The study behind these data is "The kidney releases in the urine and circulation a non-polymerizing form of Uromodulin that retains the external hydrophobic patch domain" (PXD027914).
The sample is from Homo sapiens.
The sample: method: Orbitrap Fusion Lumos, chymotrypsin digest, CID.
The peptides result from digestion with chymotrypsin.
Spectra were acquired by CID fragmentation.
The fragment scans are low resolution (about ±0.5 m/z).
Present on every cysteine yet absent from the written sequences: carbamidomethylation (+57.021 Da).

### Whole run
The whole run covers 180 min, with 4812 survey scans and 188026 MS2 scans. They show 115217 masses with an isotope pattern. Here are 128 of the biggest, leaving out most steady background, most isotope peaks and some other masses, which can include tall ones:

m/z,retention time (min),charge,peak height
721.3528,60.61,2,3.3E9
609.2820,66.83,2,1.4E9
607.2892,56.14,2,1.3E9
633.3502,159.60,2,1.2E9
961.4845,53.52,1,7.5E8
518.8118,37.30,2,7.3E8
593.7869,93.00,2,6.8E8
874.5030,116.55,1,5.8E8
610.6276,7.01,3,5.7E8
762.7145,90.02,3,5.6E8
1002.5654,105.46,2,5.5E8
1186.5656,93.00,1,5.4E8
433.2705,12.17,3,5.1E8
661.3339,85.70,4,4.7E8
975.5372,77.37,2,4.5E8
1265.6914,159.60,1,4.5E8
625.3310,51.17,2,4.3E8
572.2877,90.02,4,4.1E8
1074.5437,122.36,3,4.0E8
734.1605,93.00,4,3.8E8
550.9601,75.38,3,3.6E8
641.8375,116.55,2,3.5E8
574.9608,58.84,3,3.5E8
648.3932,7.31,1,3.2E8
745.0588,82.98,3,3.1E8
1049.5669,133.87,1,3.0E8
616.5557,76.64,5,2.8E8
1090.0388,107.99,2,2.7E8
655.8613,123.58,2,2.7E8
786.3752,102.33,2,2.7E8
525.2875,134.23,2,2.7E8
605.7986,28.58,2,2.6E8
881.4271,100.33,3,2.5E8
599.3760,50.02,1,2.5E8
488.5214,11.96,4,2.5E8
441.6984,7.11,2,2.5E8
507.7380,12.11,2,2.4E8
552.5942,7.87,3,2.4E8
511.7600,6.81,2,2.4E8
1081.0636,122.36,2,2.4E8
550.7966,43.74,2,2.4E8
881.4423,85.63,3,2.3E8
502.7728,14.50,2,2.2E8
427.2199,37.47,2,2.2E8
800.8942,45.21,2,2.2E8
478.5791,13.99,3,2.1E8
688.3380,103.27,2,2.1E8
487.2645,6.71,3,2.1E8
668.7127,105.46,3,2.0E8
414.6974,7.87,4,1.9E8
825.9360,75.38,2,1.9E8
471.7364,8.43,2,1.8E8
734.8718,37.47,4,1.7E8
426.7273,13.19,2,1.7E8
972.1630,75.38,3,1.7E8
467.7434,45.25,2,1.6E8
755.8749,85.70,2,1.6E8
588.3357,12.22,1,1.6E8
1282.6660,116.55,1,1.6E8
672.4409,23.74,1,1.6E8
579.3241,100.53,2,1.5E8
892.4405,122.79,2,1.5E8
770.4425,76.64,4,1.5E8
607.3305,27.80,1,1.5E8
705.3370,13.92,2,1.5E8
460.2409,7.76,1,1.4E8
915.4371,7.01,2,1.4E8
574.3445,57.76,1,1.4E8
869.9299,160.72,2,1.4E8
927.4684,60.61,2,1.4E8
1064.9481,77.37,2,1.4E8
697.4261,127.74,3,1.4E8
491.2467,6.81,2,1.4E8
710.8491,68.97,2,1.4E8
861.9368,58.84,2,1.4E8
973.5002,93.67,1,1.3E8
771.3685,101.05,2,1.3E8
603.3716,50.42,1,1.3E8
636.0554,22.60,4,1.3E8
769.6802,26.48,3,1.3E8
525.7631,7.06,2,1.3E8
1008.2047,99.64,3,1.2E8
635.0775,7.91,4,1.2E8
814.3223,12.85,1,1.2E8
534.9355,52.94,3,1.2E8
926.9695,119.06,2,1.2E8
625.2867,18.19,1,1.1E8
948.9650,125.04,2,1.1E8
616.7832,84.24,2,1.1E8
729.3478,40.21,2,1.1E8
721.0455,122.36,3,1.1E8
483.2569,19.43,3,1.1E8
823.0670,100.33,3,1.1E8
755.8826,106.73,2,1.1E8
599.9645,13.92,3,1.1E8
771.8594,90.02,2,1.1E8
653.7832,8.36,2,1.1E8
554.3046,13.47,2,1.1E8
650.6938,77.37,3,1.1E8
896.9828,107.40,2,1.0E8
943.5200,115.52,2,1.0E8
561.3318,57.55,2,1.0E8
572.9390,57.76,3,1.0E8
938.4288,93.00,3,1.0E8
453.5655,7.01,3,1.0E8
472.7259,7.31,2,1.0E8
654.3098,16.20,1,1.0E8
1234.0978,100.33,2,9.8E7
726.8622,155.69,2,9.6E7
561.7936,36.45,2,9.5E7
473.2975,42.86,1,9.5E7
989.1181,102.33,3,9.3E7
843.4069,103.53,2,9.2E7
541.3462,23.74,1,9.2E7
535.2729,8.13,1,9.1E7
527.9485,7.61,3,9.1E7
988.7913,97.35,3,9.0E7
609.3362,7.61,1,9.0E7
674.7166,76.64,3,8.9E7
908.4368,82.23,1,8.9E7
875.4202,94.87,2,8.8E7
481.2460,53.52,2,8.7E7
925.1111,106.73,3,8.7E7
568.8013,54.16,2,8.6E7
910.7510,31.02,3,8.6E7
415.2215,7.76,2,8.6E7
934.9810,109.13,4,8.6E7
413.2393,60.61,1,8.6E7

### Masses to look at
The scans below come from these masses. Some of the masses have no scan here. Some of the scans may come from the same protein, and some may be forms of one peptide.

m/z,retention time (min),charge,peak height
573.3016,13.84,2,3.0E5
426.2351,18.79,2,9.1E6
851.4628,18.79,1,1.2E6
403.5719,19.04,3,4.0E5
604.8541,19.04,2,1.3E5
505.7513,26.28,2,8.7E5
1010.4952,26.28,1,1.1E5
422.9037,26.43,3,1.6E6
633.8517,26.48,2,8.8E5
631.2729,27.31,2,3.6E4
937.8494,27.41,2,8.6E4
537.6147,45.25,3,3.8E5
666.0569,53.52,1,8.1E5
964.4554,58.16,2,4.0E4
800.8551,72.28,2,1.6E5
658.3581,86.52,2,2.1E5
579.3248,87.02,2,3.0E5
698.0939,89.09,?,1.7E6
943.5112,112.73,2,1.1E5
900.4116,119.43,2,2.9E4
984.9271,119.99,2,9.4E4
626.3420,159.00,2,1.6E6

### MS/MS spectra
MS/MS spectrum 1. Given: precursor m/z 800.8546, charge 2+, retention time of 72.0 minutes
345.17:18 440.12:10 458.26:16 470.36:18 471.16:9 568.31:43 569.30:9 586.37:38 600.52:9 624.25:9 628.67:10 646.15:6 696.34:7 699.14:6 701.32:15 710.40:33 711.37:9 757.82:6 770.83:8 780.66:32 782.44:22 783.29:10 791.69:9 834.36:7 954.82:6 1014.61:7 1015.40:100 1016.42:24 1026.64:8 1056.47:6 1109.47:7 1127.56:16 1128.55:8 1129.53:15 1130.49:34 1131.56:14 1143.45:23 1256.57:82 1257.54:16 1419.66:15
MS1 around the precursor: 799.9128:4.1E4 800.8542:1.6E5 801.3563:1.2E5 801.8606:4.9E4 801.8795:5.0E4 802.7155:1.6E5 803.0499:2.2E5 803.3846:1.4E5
Peak identities: y2 at 345.17; b5-H2O at 440.12; b5 at 458.26; b6-H2O at 568.31; b6 at 586.37; p-H2O^2+ at 791.69; y8 at 1015.40; y8 isotope at 1016.42; b10 at 1056.47; b11-H2O at 1109.47; b11 at 1127.56; b11 isotope at 1128.55; y9 at 1143.45; b12 at 1256.57; b12 isotope at 1257.54; b13 at 1419.66
Suggested sequence: TLSGVQPEDEAEYY
Probability correct: 90%
From: Immunoglobulin lambda variable 7-43 (IGLV7-43, P04211)

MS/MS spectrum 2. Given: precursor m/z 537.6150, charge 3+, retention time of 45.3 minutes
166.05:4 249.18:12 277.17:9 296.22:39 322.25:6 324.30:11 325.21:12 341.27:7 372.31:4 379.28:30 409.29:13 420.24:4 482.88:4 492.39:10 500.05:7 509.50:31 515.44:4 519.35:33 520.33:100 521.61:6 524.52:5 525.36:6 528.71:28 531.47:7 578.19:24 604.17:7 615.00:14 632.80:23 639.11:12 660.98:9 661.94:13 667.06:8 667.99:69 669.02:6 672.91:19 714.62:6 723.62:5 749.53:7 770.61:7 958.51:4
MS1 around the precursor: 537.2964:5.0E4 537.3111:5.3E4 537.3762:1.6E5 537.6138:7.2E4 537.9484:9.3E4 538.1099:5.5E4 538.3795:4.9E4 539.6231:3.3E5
Peak identities: y1 at 166.05; a2 at 249.18; b2 at 277.17; y2 at 322.25; y5^2+ at 324.30; y3-NH3 at 420.24; b5 at 492.39; y14^3+ at 500.05; y12^2+ at 639.11; y13^2+ at 667.99; b14^2+ at 723.62; y14^2+ at 749.53
Suggested sequence: IYGASSRATGIPDRF
Probability correct: 99%
From: Immunoglobulin kappa variable 3-20 (IGKV3-20, P01619)

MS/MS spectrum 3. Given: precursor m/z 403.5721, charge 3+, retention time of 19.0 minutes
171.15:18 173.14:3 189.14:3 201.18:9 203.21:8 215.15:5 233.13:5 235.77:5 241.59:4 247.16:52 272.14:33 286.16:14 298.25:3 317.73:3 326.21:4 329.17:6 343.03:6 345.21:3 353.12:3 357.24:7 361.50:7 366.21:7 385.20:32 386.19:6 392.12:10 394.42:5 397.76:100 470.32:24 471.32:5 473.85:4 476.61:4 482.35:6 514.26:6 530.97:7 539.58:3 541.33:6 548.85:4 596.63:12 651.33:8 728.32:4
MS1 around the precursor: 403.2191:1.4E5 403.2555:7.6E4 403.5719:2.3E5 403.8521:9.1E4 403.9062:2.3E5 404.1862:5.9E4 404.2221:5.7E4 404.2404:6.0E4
Peak identities: b7^3+ at 247.16; b3 at 385.20; b3 isotope at 386.19; p-H2O^3+ at 397.76; b4 at 482.35
Suggested sequence: QQKPGKAPELL
Probability correct: 95%
From: Immunoglobulin kappa variable 1D-8 (IGKV1D-8, A0A087WSZ0)

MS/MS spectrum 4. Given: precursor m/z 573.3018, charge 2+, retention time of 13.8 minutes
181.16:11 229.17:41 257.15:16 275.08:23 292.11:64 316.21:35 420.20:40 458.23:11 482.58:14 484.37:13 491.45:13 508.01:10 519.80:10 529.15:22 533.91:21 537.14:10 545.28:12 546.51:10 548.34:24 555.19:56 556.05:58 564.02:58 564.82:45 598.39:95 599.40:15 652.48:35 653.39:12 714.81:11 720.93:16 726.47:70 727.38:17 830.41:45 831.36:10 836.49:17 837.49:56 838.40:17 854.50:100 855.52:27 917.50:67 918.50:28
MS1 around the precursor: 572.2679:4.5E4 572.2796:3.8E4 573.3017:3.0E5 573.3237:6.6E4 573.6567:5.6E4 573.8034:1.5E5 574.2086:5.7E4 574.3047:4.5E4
Peak identities: b2-NH3 at 275.08; b2 at 292.11; y3 at 316.21; b3 at 420.20; y5-NH3 at 484.37; b4 at 548.34; p-H2O^2+ at 564.02; y6 at 598.39; y6 isotope at 599.40; y7 at 726.47; y7 isotope at 727.38; b7 at 830.41; b7 isotope at 831.36; y8-H2O at 836.49; y8 at 854.50; y8 isotope at 855.52
Suggested sequence: YQQKPGKAPE
Probability correct: 99%
From: Immunoglobulin kappa variable 1D-8 (IGKV1D-8, A0A087WSZ0)

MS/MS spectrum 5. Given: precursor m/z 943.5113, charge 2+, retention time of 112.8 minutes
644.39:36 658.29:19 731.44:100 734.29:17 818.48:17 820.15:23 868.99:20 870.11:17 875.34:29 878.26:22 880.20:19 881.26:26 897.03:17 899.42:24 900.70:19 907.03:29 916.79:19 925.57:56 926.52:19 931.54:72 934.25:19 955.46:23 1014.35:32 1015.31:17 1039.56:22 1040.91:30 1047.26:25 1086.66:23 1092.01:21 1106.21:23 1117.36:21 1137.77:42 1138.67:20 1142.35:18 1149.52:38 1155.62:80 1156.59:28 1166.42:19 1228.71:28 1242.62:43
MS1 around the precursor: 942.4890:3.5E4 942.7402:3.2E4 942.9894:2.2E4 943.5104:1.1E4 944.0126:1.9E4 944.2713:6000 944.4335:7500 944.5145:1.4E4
Peak identities: y7 at 644.39; b6 at 658.29; y8 at 731.44; y10 at 931.54; b9 at 955.46; b10-NH3 at 1039.56; b11 at 1155.62; b11 isotope at 1156.59; y13 at 1228.71; b12 at 1242.62
Suggested sequence: TVVTQEPSLTVSPGGTVTL
Probability correct: 60%
From: Immunoglobulin lambda variable 7-43 (IGLV7-43, P04211), if the peptide is right

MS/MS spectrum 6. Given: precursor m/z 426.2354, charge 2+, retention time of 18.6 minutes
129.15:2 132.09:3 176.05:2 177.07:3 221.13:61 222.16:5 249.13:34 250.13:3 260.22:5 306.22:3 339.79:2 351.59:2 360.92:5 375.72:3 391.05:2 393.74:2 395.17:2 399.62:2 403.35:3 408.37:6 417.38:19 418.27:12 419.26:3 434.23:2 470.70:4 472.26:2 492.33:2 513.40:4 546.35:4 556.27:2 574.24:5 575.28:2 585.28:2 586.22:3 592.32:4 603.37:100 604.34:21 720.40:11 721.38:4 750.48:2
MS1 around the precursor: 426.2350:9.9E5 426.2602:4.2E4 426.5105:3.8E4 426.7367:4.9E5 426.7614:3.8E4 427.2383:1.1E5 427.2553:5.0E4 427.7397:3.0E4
Peak identities: y1 at 132.09; a2 at 221.13; b2 at 249.13; y2 at 260.22; b3 at 306.22; y7^2+ at 375.72; p-H2O^2+ at 417.38; y4 at 418.27; y4 isotope at 419.26; b4 at 434.23; y5 at 546.35; b6-H2O at 574.24; b6 at 592.32; y6 at 603.37; y6 isotope at 604.34; b7 at 720.40; b7 isotope at 721.38; y7 at 750.48
Suggested sequence: TFGKGTQL
Probability correct: 95%
From: T-cell surface glycoprotein CD8 beta chain (CD8B, P10966) (or a close relative)

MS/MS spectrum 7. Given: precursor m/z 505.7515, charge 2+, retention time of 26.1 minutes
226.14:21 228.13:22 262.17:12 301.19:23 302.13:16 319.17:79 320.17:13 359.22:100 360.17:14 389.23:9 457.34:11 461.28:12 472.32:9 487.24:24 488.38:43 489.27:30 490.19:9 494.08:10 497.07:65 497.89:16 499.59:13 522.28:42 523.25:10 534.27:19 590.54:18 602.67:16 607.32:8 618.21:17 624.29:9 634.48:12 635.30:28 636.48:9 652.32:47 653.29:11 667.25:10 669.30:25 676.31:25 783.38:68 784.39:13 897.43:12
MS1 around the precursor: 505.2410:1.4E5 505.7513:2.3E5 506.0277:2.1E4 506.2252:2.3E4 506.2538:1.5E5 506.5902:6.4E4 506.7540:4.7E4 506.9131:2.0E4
Peak identities: b2 at 228.13; y2 at 262.17; y3 at 359.22; y3 isotope at 360.17; a4 at 461.28; b4-NH3 at 472.32; p-H2O^2+ at 497.07; y4 at 522.28; y4 isotope at 523.25; a5 at 624.29; b5-NH3 at 635.30; b5-NH3 isotope at 636.48; b5 at 652.32; b5 isotope at 653.29; y5 at 669.30; y6 at 783.38; y6 isotope at 784.39; y7 at 897.43
Suggested sequence: LNNFYPKD
Probability correct: 99%

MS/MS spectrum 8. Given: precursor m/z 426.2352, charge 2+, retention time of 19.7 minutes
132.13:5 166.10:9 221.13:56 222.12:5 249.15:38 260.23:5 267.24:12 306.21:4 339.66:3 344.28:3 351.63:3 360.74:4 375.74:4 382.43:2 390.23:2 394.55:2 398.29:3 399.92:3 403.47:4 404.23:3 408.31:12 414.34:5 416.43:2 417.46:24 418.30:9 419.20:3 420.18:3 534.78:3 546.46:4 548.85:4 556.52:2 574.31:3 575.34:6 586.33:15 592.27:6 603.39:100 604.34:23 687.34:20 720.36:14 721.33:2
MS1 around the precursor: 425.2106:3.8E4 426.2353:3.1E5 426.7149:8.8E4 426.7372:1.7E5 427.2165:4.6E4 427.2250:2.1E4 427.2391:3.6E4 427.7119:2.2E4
Same precursor as scan 6. The peaks in common include that scan's b6, b7, y1, y2, y4, y5, y6 and y7^2+.
Peak identities: y1 at 132.13; a2 at 221.13; b2 at 249.15; y2 at 260.23; b3 at 306.21; y3-NH3 at 344.28; y7^2+ at 375.74; p-H2O^2+ at 417.46; y4 at 418.30; y4 isotope at 419.20; y5 at 546.46; b6-H2O at 574.31; b6-NH3 at 575.34; y6-NH3 at 586.33; b6 at 592.27; y6 at 603.39; y6 isotope at 604.34; b7 at 720.36; b7 isotope at 721.33
Suggested sequence: TFGKGTQL
Probability correct: 90%
Next best: TFGQSALK (confidence 5%)
From: T-cell surface glycoprotein CD8 beta chain (CD8B, P10966) (or a close relative)

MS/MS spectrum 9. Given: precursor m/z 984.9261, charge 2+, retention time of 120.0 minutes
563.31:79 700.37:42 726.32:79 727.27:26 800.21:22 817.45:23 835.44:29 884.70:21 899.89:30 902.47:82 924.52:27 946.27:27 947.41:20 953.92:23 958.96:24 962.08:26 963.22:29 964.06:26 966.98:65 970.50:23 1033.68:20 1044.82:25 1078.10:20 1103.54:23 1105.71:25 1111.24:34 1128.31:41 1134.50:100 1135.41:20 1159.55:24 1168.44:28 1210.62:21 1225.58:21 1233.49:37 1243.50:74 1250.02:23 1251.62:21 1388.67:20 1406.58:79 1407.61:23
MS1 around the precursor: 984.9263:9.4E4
Peak identities: y4 at 563.31; y5 at 726.32; y5 isotope at 727.27; b9 at 835.44; y7 at 946.27; y7 isotope at 947.41; y9 at 1134.50; y9 isotope at 1135.41; b13-H2O at 1225.58; y10 at 1233.49; b13 at 1243.50; b14 at 1406.58; b14 isotope at 1407.61
Suggested sequence: TCASSTGAVTSGYYPNWF
Probability correct: 90%
From: Immunoglobulin lambda variable 7-43 (IGLV7-43, P04211)

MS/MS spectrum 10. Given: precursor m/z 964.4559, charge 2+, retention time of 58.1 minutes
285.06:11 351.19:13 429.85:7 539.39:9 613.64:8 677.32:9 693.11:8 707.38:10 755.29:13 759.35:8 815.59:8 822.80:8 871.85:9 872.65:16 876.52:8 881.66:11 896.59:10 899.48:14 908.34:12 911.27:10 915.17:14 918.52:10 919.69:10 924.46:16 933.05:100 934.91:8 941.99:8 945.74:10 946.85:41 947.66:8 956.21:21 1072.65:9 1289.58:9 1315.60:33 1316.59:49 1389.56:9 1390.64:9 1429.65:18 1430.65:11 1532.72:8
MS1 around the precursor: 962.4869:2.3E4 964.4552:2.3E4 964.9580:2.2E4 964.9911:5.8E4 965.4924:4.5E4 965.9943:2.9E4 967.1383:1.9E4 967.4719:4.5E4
Peak identities: b3 at 285.06; y3 at 351.19; y5 at 539.39; b7-NH3 at 693.11; y7 at 755.29; y15^2+ at 822.80; y16^2+ at 871.85; y8 at 918.52; y12 at 1315.60; b13 at 1389.56; b13 isotope at 1390.64; y13 at 1429.65; y13 isotope at 1430.65
Suggested sequence: NAVLTNPQGDYDTSTGKF
Probability correct: 99%
From: Complement C1q subcomponent subunit C (C1QC, P02747)

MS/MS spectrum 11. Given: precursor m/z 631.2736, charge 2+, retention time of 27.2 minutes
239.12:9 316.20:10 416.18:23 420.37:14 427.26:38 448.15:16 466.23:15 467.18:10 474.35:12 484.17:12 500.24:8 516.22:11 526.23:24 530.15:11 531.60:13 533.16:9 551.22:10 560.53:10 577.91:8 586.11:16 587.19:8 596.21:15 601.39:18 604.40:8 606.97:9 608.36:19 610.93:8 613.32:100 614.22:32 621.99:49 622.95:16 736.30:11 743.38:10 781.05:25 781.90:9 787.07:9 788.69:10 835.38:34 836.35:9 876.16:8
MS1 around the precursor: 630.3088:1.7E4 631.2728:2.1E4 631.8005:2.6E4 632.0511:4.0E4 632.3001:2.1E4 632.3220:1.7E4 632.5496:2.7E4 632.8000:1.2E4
Against scan 9, this peptide measures about 707.31 Da lighter. The peaks in common include scan 9's b9. Moved by the same mass: that scan's y7 to 239.12 (y2 here), y9 to 427.26 (y4 here), y10 to 526.23 (y5 here).
Peak identities: y2 at 239.12; b4 at 420.37; y4 at 427.26; y5 at 526.23; b6 at 608.36; p-H2O^2+ at 621.99; b8 at 736.30; b9 at 835.38; b9 isotope at 836.35
Suggested sequence: TCASSTGAVTSGY
Probability correct: 90%
From: Immunoglobulin lambda variable 7-43 (IGLV7-43, P04211)

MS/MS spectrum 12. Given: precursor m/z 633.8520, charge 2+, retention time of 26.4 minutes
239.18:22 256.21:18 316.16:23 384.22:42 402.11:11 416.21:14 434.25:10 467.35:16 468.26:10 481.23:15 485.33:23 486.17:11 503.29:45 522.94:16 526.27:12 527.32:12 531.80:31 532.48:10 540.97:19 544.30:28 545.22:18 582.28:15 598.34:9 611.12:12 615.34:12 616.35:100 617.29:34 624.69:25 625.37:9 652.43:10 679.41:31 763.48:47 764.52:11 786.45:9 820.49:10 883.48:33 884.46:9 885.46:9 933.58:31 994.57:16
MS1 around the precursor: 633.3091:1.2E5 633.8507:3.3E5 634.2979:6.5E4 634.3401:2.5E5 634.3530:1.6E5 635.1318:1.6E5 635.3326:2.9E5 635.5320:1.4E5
Peak identities: b2-NH3 at 239.18; b2 at 256.21; y2-H2O at 316.16; b3 at 384.22; b9^2+ at 467.35; b4 at 481.23; b10^2+ at 531.80; y5-NH3 at 615.34; b7 at 763.48; b7 isotope at 764.52; y7 at 786.45; b8 at 820.49; y8 at 883.48; y8 isotope at 884.46; b9 at 933.58
Suggested sequence: VRQPPGKGLEW
Probability correct: 99%
From: Immunoglobulin heavy variable 4-4 (IGHV4-4, A0A075B6R2)

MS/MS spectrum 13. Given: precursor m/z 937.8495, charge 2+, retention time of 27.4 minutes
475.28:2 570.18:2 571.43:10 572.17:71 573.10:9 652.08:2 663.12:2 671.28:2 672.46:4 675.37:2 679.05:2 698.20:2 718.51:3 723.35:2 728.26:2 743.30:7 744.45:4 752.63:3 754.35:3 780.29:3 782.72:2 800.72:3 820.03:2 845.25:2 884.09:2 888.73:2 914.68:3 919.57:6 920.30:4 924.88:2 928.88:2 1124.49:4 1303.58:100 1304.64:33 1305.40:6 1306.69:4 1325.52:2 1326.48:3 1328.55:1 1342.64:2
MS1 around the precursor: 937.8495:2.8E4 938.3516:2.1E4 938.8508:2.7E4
Peak identities: none
Suggested sequence: unidentified

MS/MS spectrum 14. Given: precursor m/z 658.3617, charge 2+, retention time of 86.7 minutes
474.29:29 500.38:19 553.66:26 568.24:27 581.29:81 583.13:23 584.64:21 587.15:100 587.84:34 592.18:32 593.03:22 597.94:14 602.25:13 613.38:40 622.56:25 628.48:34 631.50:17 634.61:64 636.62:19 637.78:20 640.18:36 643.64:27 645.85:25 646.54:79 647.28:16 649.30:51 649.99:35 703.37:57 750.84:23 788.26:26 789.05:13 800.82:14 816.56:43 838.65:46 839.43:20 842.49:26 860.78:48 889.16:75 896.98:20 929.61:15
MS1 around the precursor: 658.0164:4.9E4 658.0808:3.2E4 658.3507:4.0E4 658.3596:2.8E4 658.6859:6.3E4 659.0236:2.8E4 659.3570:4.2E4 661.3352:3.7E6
Peak identities: y5 at 474.29; b5 at 500.38; y6 at 602.25; b6 at 613.38; p-H2O^2+ at 649.30; y7 at 703.37; y8 at 816.56; b8 at 842.49; b9 at 929.61
Suggested sequence: TGEIVLTQSPGTL
Probability correct: 85%
From: Immunoglobulin kappa variable 3-20 (IGKV3-20, P01619)

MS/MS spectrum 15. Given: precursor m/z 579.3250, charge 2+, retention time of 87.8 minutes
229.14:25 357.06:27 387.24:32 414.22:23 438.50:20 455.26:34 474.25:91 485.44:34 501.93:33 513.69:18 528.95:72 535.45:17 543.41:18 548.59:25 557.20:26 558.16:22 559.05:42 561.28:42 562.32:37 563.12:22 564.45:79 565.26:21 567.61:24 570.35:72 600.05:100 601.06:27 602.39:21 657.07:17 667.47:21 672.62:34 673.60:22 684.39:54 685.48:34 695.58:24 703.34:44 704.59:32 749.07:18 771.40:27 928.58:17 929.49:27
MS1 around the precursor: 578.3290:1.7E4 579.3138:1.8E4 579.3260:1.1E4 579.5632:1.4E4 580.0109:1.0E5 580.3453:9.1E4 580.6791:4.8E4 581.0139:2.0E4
Compared with scan 14, the neutral mass is about 158.07 Da lighter. Shared peaks include scan 14's y5, y6 and y7. Moved by the same mass: that scan's b6 to 455.26 (b4 here), b8 to 684.39 (b6 here), b9 to 771.40 (b7 here).
Peak identities: y4 at 387.24; b4 at 455.26; y5 at 474.25; p-H2O^2+ at 570.35; y6 at 602.39; b6 at 684.39; y7 at 703.34; b7 at 771.40
Suggested sequence: EIVLTQSPGTL
Probability correct: 90%
From: Immunoglobulin kappa variable 3-20 (IGKV3-20, P01619)

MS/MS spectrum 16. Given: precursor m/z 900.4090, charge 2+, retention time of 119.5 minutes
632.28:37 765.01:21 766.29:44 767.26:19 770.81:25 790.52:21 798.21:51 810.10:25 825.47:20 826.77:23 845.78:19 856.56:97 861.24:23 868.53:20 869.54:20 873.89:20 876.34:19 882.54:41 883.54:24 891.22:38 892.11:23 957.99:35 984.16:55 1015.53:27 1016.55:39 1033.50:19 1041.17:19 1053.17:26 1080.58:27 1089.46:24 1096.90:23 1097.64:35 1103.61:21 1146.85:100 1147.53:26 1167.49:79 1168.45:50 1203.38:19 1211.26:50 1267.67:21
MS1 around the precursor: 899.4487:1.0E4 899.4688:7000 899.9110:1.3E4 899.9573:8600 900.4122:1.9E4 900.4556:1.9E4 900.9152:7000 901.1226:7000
Peak identities: b6 at 632.28; y6 at 766.29; y6 isotope at 767.26; p-H2O^2+ at 891.22; b11-H2O at 1015.53; b11 at 1033.50; y10 at 1080.58; y11 at 1167.49; y11 isotope at 1168.45
Suggested sequence: SLTCAVSGGSISSSNWW via the M+1 peak
Probability correct: 60%
From: Immunoglobulin heavy variable 4-4 (IGHV4-4, A0A075B6R2), if the peptide is right

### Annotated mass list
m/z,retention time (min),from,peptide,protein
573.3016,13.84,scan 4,YQQKPGKAPE,IGKV1D-8
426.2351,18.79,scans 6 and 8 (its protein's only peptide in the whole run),TFGKGTQL,CD8B (or a close relative) (rests on one peptide)
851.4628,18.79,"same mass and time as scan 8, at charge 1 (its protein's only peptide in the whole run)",TFGKGTQL,CD8B (or a close relative) (rests on one peptide)
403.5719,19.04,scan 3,QQKPGKAPELL,IGKV1D-8
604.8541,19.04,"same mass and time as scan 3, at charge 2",QQKPGKAPELL,IGKV1D-8
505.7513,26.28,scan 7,LNNFYPKD,-
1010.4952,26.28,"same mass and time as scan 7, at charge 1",LNNFYPKD,-
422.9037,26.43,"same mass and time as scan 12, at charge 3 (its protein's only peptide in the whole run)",VRQPPGKGLEW,IGHV4-4 (rests on one peptide)
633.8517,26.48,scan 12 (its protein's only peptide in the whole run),VRQPPGKGLEW,IGHV4-4 (rests on one peptide)
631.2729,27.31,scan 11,TCASSTGAVTSGY,IGLV7-43
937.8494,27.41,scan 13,unlabelled,-
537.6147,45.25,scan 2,IYGASSRATGIPDRF,IGKV3-20
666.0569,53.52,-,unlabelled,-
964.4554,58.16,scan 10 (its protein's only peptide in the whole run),NAVLTNPQGDYDTSTGKF,C1QC (rests on one peptide)
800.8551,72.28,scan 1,TLSGVQPEDEAEYY,IGLV7-43
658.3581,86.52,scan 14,TGEIVLTQSPGTL,IGKV3-20
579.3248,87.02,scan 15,EIVLTQSPGTL,IGKV3-20
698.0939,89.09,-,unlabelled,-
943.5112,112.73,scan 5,TVVTQEPSLTVSPGGTVTL (uncertain),"IGLV7-43, if the peptide is right"
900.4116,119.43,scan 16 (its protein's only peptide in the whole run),SLTCAVSGGSISSSNWW via the M+1 peak (uncertain),"IGHV4-4, if the peptide is right (rests on one peptide)"
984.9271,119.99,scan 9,TCASSTGAVTSGYYPNWF,IGLV7-43
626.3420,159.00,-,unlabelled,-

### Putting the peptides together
- Scans 1, 9 and 11: 3 peptides of Immunoglobulin lambda variable 7-43 (IGLV7-43, P04211). These scans cover residues 40-57 and 95-108 of its 117 residues. Scan 5 may belong here too.
- Scans 2, 14 and 15: 3 peptides of Immunoglobulin kappa variable 3-20 (IGKV3-20, P01619). These scans cover residues 19-31 and 69-83 of its 116 residues.
- Scans 3 and 4: 2 peptides of Immunoglobulin kappa variable 1D-8 (IGKV1D-8, A0A087WSZ0). These scans cover residues 58-69 of its 117 residues.